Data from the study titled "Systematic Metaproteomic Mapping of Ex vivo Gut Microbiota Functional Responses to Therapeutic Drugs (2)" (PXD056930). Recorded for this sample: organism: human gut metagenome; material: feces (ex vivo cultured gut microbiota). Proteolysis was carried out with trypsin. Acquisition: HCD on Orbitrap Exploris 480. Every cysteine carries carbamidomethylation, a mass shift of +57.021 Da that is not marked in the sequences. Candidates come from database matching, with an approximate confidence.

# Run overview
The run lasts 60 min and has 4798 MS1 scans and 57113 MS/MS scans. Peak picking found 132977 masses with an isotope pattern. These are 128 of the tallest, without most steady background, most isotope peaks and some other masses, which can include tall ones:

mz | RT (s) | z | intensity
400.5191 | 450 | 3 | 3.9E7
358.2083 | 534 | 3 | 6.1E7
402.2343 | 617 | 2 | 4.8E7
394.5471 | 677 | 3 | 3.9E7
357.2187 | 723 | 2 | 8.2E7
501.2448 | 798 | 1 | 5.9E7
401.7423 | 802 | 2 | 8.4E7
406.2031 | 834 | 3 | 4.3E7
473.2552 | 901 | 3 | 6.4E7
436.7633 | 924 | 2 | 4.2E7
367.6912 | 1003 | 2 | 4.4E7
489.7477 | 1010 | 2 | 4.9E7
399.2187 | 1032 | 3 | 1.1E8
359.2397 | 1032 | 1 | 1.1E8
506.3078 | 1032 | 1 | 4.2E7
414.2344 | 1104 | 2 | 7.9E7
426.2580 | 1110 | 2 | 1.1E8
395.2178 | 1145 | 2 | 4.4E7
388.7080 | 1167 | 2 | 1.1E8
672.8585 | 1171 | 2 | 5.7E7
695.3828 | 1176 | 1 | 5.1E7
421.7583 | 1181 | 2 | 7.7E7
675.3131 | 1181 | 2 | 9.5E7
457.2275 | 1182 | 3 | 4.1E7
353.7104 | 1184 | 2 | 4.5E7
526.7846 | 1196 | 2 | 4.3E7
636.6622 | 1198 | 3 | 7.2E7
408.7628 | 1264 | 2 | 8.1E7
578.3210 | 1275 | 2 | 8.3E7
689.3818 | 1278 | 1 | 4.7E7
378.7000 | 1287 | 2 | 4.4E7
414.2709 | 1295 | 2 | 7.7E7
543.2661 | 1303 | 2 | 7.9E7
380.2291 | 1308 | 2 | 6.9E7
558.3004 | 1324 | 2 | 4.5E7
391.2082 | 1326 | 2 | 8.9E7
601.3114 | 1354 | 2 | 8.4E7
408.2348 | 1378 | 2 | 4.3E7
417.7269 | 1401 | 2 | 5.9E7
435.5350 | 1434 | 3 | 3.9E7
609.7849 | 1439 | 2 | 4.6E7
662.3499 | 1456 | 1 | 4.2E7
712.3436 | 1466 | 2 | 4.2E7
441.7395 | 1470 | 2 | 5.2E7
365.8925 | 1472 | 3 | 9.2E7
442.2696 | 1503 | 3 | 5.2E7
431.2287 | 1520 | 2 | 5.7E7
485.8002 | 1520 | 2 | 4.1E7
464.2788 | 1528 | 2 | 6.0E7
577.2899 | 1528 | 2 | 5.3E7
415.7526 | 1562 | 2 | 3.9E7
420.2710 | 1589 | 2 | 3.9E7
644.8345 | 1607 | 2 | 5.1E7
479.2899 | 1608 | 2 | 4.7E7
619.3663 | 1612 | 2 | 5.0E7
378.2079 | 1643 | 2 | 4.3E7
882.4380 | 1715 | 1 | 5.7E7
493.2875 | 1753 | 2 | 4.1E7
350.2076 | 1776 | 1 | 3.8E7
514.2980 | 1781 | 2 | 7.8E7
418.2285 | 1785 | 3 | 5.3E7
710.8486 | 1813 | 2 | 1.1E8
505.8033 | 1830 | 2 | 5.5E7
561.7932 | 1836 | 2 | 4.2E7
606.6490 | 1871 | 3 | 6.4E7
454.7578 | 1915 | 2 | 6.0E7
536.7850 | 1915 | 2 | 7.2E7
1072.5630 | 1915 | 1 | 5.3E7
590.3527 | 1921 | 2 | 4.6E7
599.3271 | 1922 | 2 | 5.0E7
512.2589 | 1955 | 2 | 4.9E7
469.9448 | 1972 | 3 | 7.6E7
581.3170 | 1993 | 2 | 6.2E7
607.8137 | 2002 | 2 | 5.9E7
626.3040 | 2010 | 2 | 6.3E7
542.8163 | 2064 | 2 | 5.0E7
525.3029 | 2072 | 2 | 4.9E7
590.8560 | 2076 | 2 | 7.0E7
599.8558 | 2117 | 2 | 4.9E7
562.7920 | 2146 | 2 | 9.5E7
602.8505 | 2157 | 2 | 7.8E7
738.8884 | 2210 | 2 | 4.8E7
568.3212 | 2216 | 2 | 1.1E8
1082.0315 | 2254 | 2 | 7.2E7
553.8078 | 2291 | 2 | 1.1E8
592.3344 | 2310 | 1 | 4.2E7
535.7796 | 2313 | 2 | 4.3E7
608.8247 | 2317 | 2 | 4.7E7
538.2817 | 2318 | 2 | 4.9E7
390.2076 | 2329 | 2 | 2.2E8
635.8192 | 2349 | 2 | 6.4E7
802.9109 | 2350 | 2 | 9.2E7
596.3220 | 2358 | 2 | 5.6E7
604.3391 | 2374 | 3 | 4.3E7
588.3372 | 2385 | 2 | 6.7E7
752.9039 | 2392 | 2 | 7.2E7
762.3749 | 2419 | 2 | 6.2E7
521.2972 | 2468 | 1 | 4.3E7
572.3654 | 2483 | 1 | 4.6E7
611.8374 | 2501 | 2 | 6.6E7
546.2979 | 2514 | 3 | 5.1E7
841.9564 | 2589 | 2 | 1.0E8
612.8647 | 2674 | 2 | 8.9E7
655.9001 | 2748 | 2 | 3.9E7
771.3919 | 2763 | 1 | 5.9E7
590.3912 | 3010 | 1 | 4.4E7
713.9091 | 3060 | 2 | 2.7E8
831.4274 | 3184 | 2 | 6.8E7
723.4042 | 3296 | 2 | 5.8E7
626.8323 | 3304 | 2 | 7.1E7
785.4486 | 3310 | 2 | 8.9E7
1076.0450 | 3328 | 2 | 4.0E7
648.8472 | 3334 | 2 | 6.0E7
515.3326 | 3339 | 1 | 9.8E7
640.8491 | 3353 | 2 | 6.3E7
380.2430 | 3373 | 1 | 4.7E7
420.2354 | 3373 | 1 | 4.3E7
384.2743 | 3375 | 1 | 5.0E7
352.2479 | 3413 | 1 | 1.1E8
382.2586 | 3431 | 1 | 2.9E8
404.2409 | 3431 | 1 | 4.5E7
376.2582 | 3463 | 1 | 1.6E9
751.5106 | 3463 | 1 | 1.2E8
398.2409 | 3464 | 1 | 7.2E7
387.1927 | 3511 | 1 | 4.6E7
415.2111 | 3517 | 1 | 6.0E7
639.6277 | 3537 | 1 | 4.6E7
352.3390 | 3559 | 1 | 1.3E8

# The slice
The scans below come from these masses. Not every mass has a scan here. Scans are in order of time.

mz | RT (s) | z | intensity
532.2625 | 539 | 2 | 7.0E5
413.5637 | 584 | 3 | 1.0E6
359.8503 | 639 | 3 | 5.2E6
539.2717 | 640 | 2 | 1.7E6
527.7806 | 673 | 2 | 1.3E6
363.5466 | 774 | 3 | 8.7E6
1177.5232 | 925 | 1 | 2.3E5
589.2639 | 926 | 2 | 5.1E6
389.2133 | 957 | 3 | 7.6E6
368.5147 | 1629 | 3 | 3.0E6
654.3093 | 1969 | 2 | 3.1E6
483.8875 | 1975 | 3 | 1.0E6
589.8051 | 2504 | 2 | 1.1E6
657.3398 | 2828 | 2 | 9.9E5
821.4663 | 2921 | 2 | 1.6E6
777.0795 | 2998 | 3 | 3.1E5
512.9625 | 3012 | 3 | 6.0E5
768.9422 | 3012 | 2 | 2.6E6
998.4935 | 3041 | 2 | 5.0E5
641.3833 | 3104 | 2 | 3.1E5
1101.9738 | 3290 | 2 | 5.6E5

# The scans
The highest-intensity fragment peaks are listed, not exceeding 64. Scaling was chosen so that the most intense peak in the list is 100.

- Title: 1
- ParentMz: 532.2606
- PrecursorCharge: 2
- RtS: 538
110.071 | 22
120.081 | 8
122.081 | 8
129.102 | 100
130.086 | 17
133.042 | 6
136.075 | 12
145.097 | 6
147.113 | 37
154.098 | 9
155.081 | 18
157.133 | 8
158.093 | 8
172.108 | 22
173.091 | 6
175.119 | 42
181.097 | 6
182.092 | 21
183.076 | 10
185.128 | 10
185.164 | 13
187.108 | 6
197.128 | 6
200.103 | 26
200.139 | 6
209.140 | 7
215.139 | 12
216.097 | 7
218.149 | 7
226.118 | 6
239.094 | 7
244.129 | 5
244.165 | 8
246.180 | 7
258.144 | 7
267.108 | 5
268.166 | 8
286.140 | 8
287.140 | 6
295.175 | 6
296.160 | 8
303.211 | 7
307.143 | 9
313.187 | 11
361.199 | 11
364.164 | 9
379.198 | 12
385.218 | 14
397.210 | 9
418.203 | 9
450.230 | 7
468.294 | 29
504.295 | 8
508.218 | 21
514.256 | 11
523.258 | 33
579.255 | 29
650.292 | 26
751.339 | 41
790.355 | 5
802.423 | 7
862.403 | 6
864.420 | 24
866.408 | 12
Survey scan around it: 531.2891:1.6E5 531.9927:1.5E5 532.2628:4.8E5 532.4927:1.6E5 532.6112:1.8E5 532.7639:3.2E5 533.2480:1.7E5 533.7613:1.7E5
Candidate peptides:
  QAITAAGSGCK 0.99
Marked peaks: 147.113 -> y1 +K | 307.143 -> y2 +C | 364.164 -> y3 +G | 508.218 -> y5 +GS | 579.255 -> y6 +A | 650.292 -> y7 +A | 751.339 -> y8 +T | 864.420 -> y9 +I | 200.103 -> b2 +QA | 313.187 -> b3 +I | 129.102 -> y1-18 | 130.086 -> y1-17 | 182.092 -> b2-18 | 183.076 -> b2-17 | 295.175 -> b3-18 | 296.160 -> b3-17 | 397.210 -> b4-17 | 172.108 -> a2 | 523.258 -> prec-18^2 | 145.097 -> int TA-28 | 155.081 -> int TA-18 | 157.133 -> int AI-28 | 173.091 -> int TA | 185.128 -> int AI | 197.128 -> int IT-18 | 215.139 -> int IT | 216.097 -> int AGS | 226.118 -> int TAA-18 | 244.129 -> int TAA | 133.042 -> imm. C(cam)

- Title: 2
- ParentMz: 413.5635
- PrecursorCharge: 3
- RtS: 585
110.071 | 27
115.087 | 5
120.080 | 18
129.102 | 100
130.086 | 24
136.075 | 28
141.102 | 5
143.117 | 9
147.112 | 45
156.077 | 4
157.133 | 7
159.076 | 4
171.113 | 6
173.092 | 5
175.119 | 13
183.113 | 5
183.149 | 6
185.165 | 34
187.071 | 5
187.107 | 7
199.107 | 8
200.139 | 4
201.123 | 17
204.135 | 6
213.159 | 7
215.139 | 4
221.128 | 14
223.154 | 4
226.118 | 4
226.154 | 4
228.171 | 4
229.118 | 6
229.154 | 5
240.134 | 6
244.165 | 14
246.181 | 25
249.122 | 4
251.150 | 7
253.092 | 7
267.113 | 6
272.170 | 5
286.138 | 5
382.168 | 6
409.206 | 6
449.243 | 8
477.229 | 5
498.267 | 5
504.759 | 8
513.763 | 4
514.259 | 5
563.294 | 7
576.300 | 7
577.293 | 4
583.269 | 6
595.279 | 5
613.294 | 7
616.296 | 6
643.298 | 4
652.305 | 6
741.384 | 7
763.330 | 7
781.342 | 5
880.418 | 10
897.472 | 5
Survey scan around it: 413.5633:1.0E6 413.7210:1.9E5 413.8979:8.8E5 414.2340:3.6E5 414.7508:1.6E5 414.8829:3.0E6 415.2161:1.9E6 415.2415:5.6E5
Candidate peptides:
  IVEGVKDHDVK 0.99
Marked peaks: 147.112 -> y1 +K | 246.181 -> y2 +V | 498.267 -> y4 +HD | 613.294 -> y5 +D | 741.384 -> y6 +K | 897.472 -> y8 +GV | 449.243 -> y8^2 | 513.763 -> y9^2 +E | 563.294 -> y10^2 +V | 213.159 -> b2 +IV | 129.102 -> y1-18 | 130.086 -> y1-17 | 228.171 -> y2-18 | 229.154 -> y2-17 | 595.279 -> y5-18 | 504.759 -> y9-18^2 | 185.165 -> a2 | 286.138 -> int VEG | 110.071 -> imm. H

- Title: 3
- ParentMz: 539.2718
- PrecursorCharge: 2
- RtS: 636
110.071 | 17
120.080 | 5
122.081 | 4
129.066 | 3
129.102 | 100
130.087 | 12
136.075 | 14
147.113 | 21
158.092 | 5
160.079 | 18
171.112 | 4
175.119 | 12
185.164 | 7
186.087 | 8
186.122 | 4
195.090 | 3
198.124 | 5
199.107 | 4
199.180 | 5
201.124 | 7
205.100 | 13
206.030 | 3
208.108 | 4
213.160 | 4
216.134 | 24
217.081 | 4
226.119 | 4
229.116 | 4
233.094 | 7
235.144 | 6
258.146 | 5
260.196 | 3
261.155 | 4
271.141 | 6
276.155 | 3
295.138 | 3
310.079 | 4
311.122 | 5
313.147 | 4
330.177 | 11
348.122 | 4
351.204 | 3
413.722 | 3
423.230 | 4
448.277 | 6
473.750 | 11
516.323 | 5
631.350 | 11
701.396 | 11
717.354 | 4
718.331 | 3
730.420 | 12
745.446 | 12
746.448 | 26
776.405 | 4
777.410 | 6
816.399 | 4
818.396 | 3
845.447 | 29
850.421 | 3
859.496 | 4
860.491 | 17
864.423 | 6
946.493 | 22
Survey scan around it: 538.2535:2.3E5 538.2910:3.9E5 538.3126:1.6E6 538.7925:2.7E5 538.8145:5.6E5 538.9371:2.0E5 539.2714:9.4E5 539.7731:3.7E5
Candidate peptides:
  MTDVDRVGGK 0.99
Marked peaks: 147.113 -> y1 +K | 261.155 -> y3 +GG | 516.323 -> y5 +RV | 631.350 -> y6 +D | 730.420 -> y7 +V | 845.447 -> y8 +D | 423.230 -> y8^2 | 946.493 -> y9 +T | 473.750 -> y9^2 | 233.094 -> b2 +MT | 348.122 -> b3 +D | 129.102 -> y1-18 | 130.087 -> y1-17 | 186.122 -> y2-18 | 205.100 -> a2

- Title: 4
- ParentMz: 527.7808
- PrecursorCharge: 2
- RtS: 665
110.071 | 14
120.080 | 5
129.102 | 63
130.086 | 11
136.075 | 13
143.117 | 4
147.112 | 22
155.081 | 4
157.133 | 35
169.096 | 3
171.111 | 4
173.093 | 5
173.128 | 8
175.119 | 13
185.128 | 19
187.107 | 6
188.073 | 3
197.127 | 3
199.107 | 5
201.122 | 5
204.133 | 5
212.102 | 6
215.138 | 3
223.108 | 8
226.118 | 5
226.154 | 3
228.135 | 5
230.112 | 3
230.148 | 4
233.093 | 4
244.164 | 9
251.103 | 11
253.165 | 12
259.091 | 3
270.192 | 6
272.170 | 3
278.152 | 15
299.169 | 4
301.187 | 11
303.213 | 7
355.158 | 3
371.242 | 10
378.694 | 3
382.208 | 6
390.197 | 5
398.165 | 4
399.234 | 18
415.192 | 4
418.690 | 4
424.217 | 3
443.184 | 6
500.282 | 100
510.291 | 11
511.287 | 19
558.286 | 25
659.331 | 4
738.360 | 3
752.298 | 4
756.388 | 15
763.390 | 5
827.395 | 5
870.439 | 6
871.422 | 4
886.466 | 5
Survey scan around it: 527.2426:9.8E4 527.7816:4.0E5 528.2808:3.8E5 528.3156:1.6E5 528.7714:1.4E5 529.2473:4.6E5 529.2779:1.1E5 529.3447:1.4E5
Candidate peptides:
  AINPTPAGEGK 0.99
Marked peaks: 147.112 -> y1 +K | 204.133 -> y2 +G | 390.197 -> y4 +GE | 558.286 -> y6 +PA | 659.331 -> y7 +T | 756.388 -> y8 +P | 378.694 -> y8^2 | 870.439 -> y9 +N | 185.128 -> b2 +AI | 299.169 -> b3 +N | 129.102 -> y1-18 | 130.086 -> y1-17 | 187.107 -> y2-17 | 157.133 -> a2 | 226.118 -> int PAG | 355.158 -> int PAGE | 424.217 -> int PTPAG

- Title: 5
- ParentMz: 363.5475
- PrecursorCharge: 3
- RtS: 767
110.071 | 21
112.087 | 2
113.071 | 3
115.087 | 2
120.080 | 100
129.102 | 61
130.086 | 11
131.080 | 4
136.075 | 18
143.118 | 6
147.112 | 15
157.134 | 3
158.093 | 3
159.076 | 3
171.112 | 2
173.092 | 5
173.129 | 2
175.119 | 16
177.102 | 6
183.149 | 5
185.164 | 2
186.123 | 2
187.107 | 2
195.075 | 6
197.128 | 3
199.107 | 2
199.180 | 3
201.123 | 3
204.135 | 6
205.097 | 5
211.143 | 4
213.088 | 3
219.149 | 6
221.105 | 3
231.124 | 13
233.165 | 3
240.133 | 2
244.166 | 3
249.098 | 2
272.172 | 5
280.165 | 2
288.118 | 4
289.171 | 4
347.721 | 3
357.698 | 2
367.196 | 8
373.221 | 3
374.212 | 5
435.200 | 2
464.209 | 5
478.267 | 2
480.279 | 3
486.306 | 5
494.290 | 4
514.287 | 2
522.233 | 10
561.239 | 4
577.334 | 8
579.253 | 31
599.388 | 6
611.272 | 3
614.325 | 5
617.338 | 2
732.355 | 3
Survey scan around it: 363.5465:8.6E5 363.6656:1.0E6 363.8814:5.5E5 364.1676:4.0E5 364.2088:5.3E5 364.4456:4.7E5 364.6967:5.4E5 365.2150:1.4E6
Candidate peptides:
  FVKHPIYGK 0.99
Marked peaks: 147.112 -> y1 +K | 204.135 -> y2 +G | 367.196 -> y3 +Y | 480.279 -> y4 +I | 577.334 -> y5 +P | 289.171 -> y5^2 | 357.698 -> y6^2 +H | 129.102 -> y1-18 | 130.086 -> y1-17 | 186.123 -> y2-18 | 187.107 -> y2-17 | 494.290 -> b4-18 | 219.149 -> a2 | 183.149 -> int PI-28 | 211.143 -> int PI | 110.071 -> imm. H | 120.080 -> imm. F | 136.075 -> imm. Y

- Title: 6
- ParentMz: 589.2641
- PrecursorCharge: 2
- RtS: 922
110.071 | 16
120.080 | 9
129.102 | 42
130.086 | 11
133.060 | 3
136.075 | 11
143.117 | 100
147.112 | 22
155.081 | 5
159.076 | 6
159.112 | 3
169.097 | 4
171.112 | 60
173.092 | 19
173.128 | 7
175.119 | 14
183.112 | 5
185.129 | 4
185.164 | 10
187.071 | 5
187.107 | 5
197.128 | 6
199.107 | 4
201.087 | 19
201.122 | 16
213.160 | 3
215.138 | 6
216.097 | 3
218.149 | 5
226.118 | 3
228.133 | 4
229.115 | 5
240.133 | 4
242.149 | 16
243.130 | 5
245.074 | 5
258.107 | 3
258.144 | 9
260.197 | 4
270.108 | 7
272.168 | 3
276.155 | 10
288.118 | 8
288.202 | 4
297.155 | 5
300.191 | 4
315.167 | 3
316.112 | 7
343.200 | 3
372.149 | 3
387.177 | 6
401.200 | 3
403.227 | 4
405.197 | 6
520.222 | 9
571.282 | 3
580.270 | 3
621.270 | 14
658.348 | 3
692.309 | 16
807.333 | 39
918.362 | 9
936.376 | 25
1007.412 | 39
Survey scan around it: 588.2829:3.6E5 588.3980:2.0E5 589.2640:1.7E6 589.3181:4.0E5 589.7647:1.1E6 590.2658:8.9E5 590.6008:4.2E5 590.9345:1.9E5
Candidate peptides:
  GLAEDATDEEK 0.99
Marked peaks: 147.112 -> y1 +K | 276.155 -> y2 +E | 405.197 -> y3 +E | 520.222 -> y4 +D | 621.270 -> y5 +T | 692.309 -> y6 +A | 807.333 -> y7 +D | 936.376 -> y8 +E | 1007.412 -> y9 +A | 171.112 -> b2 +GL | 242.149 -> b3 +A | 129.102 -> y1-18 | 130.086 -> y1-17 | 258.144 -> y2-18 | 918.362 -> y8-18 | 143.117 -> a2 | 155.081 -> int AT-18 | 159.076 -> int DA-28 | 173.092 -> int AT | 185.129 -> int LA | 187.071 -> int DA | 201.087 -> int AE | 245.074 -> int ED | 270.108 -> int DAT-18 | 288.118 -> int DAT | 316.112 -> int AED

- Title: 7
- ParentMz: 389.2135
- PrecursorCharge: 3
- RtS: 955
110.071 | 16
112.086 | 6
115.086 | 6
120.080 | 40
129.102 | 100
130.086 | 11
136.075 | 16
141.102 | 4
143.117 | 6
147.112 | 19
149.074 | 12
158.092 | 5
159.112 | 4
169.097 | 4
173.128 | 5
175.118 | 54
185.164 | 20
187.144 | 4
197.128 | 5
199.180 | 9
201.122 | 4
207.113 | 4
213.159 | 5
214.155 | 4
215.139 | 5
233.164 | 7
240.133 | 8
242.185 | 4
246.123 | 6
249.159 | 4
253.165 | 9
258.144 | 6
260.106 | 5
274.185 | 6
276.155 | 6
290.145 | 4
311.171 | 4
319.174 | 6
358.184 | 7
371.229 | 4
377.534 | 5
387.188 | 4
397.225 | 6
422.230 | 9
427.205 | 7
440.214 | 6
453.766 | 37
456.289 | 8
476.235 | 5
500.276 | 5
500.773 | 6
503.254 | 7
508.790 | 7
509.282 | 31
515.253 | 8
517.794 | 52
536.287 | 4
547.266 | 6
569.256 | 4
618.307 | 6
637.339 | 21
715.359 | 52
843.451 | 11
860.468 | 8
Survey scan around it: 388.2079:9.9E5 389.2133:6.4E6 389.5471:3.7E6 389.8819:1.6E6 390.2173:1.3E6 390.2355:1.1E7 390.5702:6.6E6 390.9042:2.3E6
Candidate peptides:
  MQIRPLHDR 0.99
Marked peaks: 175.118 -> y1 +R | 290.145 -> y2 +D | 427.205 -> y3 +H | 637.339 -> y5 +PL | 319.174 -> y5^2 | 397.225 -> y6^2 +R | 453.766 -> y7^2 +I | 517.794 -> y8^2 +Q | 260.106 -> b2 +MQ | 158.092 -> y1-17 | 508.790 -> y8-18^2 | 509.282 -> y8-17^2 | 110.071 -> imm. H | 112.086 -> imm. R-17

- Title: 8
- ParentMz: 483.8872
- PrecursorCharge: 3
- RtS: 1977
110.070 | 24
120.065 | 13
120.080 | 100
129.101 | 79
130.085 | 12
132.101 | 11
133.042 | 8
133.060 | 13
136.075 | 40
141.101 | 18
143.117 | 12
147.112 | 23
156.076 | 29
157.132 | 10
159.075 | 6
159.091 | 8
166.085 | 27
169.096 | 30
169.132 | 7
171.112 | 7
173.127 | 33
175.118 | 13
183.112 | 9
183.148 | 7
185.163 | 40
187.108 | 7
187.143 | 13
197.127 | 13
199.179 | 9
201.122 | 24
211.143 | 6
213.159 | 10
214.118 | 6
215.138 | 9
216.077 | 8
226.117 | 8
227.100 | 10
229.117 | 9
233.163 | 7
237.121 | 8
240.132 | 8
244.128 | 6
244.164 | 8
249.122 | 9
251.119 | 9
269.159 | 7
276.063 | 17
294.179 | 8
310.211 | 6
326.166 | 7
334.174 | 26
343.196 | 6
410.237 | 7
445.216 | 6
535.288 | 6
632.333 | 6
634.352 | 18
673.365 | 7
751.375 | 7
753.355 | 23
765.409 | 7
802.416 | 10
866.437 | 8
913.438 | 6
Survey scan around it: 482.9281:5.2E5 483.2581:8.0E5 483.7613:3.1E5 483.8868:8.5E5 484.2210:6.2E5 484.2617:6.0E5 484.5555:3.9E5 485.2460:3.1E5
Candidate peptides:
  IDCMQEFEKLH 0.70
Marked peaks: 156.076 -> y1 +H | 269.159 -> y2 +L | 673.365 -> y5 +FEK | 802.416 -> y6 +E | 229.117 -> b2 +ID | 913.438 -> y7-17 | 201.122 -> a2 | 110.070 -> imm. H | 120.080 -> imm. F | 133.042 -> imm. C(cam)

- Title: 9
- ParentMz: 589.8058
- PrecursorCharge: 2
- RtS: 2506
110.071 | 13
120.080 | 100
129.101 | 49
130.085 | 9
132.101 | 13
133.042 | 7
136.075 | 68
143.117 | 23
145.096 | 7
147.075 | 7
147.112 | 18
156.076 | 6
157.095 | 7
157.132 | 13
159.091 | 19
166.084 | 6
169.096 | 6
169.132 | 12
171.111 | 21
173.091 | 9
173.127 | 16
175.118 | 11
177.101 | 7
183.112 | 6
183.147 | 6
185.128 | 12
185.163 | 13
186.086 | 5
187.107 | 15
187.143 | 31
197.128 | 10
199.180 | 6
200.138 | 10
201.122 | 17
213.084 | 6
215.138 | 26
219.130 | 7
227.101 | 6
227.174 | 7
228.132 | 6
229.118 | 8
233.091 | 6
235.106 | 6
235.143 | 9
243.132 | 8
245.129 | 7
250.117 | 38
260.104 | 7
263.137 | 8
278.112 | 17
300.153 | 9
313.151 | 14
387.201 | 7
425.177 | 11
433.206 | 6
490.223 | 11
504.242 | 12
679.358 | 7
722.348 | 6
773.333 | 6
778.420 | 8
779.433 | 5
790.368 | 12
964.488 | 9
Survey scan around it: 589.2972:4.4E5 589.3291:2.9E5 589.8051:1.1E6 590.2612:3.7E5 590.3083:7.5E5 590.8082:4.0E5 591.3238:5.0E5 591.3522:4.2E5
Candidate peptides:
  TLLEFAPEMK 0.60
Marked peaks: 147.112 -> y1 +K | 504.242 -> y4 +PEM | 722.348 -> y6 +FA | 215.138 -> b2 +TL | 129.101 -> y1-18 | 130.085 -> y1-17 | 197.128 -> b2-18 | 187.143 -> a2 | 120.080 -> imm. F

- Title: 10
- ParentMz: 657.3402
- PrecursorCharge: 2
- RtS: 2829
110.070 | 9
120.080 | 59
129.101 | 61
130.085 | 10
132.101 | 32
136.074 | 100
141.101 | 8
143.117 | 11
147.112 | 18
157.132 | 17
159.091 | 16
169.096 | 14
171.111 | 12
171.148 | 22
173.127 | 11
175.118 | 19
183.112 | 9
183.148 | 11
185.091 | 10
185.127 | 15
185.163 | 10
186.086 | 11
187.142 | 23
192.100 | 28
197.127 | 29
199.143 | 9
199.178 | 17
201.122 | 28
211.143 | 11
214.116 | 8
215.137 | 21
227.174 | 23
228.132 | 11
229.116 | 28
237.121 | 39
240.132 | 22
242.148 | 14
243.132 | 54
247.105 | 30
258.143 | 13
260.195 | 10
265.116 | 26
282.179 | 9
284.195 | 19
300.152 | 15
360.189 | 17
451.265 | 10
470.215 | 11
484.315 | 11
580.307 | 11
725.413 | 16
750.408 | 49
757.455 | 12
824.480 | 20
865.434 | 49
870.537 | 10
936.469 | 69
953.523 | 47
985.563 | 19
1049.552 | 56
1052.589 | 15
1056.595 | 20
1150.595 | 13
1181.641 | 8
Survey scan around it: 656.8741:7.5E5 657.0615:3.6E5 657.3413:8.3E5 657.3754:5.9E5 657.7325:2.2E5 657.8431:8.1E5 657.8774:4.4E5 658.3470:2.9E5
Candidate peptides:
  YTLADGLEYLR 0.99
Marked peaks: 175.118 -> y1 +R | 451.265 -> y3 +YL | 580.307 -> y4 +E | 750.408 -> y6 +GL | 865.434 -> y7 +D | 936.469 -> y8 +A | 1049.552 -> y9 +L | 1150.595 -> y10 +T | 265.116 -> b2 +YT | 247.105 -> b2-18 | 360.189 -> b3-18 | 237.121 -> a2 | 300.152 -> int LAD | 136.074 -> imm. Y

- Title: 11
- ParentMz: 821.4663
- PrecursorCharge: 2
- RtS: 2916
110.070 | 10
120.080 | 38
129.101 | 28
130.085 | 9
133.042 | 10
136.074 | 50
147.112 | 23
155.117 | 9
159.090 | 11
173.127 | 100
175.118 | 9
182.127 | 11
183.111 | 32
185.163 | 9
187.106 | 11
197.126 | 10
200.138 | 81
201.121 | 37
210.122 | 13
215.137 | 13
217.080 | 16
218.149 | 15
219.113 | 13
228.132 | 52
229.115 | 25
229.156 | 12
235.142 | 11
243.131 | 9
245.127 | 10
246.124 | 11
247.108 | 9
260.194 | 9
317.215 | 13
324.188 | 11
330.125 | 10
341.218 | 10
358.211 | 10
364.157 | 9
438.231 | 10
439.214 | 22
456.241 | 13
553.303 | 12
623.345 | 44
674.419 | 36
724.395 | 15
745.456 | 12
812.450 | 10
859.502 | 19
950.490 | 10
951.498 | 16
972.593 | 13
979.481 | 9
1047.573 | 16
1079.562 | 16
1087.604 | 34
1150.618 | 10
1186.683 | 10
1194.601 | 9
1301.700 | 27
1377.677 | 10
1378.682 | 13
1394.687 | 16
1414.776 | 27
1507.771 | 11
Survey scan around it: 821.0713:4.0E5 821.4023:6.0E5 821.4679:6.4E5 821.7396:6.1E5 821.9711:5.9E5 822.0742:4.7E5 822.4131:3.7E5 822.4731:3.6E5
Candidate peptides:
  QVIDVDLNAPFIVAK 0.99
Marked peaks: 147.112 -> y1 +K | 218.149 -> y2 +A | 317.215 -> y3 +V | 674.419 -> y6 +PFI | 745.456 -> y7 +A | 859.502 -> y8 +N | 972.593 -> y9 +L | 1087.604 -> y10 +D | 1186.683 -> y11 +V | 1301.700 -> y12 +D | 1414.776 -> y13 +I | 228.132 -> b2 +QV | 341.218 -> b3 +I | 456.241 -> b4 +D | 129.101 -> y1-18 | 130.085 -> y1-17 | 201.121 -> y2-17 | 210.122 -> b2-18 | 324.188 -> b3-17 | 438.231 -> b4-18 | 439.214 -> b4-17 | 950.490 -> b9-18 | 1194.601 -> b11-18 | 200.138 -> a2 | 812.450 -> prec-18^2 | 229.115 -> int ID | 245.127 -> int PF | 330.125 -> int DVD | 358.211 -> int PFI | 120.080 -> imm. F

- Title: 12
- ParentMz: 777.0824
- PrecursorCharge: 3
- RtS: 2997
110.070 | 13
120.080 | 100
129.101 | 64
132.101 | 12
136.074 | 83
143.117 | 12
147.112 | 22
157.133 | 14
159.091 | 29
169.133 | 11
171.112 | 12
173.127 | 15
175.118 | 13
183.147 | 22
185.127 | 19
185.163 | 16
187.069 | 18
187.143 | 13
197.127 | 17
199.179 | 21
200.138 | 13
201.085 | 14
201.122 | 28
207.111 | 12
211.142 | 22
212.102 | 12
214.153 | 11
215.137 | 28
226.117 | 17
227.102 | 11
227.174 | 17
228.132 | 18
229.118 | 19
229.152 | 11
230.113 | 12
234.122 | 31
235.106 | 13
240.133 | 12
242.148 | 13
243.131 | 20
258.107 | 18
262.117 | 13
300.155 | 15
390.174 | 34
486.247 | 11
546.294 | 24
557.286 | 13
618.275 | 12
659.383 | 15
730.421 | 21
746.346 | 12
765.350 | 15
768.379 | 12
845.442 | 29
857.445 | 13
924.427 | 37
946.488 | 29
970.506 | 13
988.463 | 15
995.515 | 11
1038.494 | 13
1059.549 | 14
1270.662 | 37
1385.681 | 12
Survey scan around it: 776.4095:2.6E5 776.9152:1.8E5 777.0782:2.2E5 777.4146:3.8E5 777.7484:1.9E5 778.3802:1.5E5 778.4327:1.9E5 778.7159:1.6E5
Candidate peptides:
  NFQIALEKDPNLTDALSNIGR 0.90
Marked peaks: 175.118 -> y1 +R | 546.294 -> y5 | 659.383 -> y6 +L | 730.421 -> y7 +A | 845.442 -> y8 +D | 946.488 -> y9 +T | 1270.662 -> y12 +PNL | 1385.681 -> y13 +D | 970.506 -> y18^2 | 262.117 -> b2 +NF | 390.174 -> b3 +Q | 1059.549 -> b9 | 234.122 -> a2 | 300.155 -> int DAL | 120.080 -> imm. F

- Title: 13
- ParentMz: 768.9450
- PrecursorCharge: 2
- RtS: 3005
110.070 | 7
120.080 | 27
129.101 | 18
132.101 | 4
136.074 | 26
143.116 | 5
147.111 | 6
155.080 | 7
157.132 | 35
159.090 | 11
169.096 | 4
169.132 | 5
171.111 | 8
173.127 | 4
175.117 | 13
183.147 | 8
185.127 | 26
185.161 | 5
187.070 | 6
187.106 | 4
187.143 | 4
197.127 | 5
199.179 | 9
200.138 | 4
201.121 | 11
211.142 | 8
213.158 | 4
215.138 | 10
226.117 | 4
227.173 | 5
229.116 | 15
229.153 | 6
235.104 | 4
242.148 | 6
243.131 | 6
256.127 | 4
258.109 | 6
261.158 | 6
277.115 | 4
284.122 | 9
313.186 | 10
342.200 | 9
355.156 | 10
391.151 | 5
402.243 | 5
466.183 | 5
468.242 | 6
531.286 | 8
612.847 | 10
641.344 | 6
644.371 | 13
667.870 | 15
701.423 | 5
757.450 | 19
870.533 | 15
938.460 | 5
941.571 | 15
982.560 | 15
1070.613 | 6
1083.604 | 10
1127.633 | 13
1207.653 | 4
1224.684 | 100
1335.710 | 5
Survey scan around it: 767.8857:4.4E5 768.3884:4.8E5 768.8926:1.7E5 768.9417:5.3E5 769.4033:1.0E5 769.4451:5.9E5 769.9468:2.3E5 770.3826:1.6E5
Candidate peptides:
  ALQPGEALLLENLR 0.99
Marked peaks: 175.117 -> y1 +R | 402.243 -> y3 +NL | 531.286 -> y4 +E | 644.371 -> y5 +L | 757.450 -> y6 +L | 870.533 -> y7 +L | 941.571 -> y8 +A | 1070.613 -> y9 +E | 1127.633 -> y10 +G | 1224.684 -> y11 +P | 612.847 -> y11^2 | 185.127 -> b2 +AL | 313.186 -> b3 +Q | 1207.653 -> y11-17 | 1335.710 -> y12-17 | 667.870 -> y12-18^2 | 157.132 -> a2 | 155.080 -> int PG | 187.070 -> int GE | 199.179 -> int LL-28 | 215.138 -> int LE-28 | 226.117 -> int QP | 227.173 -> int LL | 242.148 -> int LQ | 243.131 -> int LE | 258.109 -> int GEA | 284.122 -> int PGE | 355.156 -> int PGEA | 468.242 -> int PGEAL

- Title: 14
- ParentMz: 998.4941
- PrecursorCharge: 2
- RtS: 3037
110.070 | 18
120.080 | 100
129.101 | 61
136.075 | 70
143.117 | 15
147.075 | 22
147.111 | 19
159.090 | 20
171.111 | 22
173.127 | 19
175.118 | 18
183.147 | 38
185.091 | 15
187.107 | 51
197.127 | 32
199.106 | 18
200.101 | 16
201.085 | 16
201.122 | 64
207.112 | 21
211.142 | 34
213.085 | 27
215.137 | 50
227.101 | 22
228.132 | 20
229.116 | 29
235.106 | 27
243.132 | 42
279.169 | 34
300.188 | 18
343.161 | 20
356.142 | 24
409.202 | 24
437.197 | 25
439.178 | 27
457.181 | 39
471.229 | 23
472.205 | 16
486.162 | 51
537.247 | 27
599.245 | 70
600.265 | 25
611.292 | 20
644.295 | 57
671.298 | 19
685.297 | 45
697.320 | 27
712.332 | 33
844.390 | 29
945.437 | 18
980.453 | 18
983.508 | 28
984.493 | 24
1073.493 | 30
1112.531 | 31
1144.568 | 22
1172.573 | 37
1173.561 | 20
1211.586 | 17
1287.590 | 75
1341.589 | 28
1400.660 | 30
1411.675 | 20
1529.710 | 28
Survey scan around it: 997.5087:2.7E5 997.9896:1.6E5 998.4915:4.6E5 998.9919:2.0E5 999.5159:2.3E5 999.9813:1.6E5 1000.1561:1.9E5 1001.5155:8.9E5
Candidate peptides:
  ADRQPEFTQVDIETSFL 0.90
Marked peaks: 279.169 -> y2 +FL | 471.229 -> b4 | 697.320 -> b6 +PE | 844.390 -> b7 +F | 945.437 -> b8 +T | 1073.493 -> b9 +Q | 537.247 -> b9^2 | 1172.573 -> b10 +V | 1287.590 -> b11 +D | 644.295 -> b11^2 | 1400.660 -> b12 +I | 1529.710 -> b13 +E | 1144.568 -> a10 | 343.161 -> int QVD | 120.080 -> imm. F

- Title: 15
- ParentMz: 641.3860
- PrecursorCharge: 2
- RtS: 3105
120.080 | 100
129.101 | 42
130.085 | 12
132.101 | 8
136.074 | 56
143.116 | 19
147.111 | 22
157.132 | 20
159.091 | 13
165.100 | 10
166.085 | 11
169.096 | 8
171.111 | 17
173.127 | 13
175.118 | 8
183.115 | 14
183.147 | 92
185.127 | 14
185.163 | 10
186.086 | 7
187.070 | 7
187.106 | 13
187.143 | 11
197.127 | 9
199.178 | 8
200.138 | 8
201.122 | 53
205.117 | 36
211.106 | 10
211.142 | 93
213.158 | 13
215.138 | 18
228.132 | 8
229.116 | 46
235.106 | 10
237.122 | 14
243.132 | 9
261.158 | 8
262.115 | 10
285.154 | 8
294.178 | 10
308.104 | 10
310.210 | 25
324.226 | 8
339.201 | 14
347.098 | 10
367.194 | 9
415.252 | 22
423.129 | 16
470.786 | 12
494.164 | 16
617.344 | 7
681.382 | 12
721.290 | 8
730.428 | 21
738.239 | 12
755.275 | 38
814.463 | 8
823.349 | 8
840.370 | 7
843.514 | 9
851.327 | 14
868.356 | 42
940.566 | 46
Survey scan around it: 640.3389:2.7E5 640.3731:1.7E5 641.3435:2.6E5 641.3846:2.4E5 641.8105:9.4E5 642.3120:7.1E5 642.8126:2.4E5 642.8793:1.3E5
Candidate peptides:
  DILPLLEEVLK 0.99
Marked peaks: 147.111 -> y1 +K | 617.344 -> y5 | 730.428 -> y6 +L | 843.514 -> y7 +L | 940.566 -> y8 +P | 470.786 -> y8^2 | 229.116 -> b2 +DI | 129.101 -> y1-18 | 130.085 -> y1-17 | 211.106 -> b2-18 | 201.122 -> a2

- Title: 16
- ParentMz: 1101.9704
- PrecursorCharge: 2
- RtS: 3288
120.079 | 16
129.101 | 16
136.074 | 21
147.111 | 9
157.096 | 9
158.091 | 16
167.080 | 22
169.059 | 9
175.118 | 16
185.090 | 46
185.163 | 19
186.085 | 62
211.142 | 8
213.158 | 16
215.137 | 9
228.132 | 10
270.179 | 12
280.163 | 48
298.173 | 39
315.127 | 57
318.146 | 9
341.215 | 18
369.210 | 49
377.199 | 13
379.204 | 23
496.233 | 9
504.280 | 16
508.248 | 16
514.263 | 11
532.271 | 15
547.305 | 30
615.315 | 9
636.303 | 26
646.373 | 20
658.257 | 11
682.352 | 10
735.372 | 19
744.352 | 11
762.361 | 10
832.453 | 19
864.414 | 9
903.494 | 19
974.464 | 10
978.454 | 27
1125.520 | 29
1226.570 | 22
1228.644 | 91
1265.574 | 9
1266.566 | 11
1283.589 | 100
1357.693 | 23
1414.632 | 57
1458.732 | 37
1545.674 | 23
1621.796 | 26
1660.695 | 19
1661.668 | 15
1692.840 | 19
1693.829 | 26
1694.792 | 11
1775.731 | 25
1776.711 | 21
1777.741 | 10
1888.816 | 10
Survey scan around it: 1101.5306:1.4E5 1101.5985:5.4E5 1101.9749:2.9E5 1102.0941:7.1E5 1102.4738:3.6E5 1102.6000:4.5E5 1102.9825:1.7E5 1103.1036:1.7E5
Candidate peptides:
  NAELDDMMGTFNEVQEGFR 0.99
Marked peaks: 175.118 -> y1 +R | 379.204 -> y3 +GF | 508.248 -> y4 +E | 636.303 -> y5 +Q | 735.372 -> y6 +V | 864.414 -> y7 +E | 978.454 -> y8 +N | 1125.520 -> y9 +F | 1226.570 -> y10 +T | 1283.589 -> y11 +G | 1414.632 -> y12 +M | 1545.674 -> y13 +M | 1660.695 -> y14 +D | 1775.731 -> y15 +D | 1888.816 -> y16 +L | 186.085 -> b2 +NA | 315.127 -> b3 +E | 658.257 -> b6 +LDD | 1265.574 -> y11-18 | 1266.566 -> y11-17 | 169.059 -> b2-17 | 158.091 -> a2 | 228.132 -> int VQ | 120.079 -> imm. F
Likely interfering peptide: VIPSIAYTEPEVAWVGLTEK (2+), giving 147.111 -> y1 | 213.158 -> b2 | 377.199 -> y3 | 547.305 -> y5 | 646.373 -> y6 | 832.453 -> y7 | 1228.644 -> y11 | 1357.693 -> y12 | 1458.732 -> y13 | 1621.796 -> y14 | 1692.840 -> y15

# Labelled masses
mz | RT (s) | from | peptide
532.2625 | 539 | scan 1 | QAITAAGSGCK
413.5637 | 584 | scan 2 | IVEGVKDHDVK
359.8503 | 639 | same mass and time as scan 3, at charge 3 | MTDVDRVGGK
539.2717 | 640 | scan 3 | MTDVDRVGGK
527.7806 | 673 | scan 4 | AINPTPAGEGK
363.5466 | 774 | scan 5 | FVKHPIYGK
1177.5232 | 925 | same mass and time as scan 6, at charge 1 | GLAEDATDEEK
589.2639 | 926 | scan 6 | GLAEDATDEEK
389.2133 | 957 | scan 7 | MQIRPLHDR
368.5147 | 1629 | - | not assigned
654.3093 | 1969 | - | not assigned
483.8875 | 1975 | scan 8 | IDCMQEFEKLH (uncertain)
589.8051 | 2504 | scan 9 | TLLEFAPEMK (uncertain)
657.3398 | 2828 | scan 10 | YTLADGLEYLR
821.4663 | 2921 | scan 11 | QVIDVDLNAPFIVAK
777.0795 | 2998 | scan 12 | NFQIALEKDPNLTDALSNIGR
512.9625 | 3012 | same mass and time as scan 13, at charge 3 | ALQPGEALLLENLR
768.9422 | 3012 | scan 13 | ALQPGEALLLENLR
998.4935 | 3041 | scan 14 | ADRQPEFTQVDIETSFL
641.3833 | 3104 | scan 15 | DILPLLEEVLK
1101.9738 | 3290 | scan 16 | NAELDDMMGTFNEVQEGFR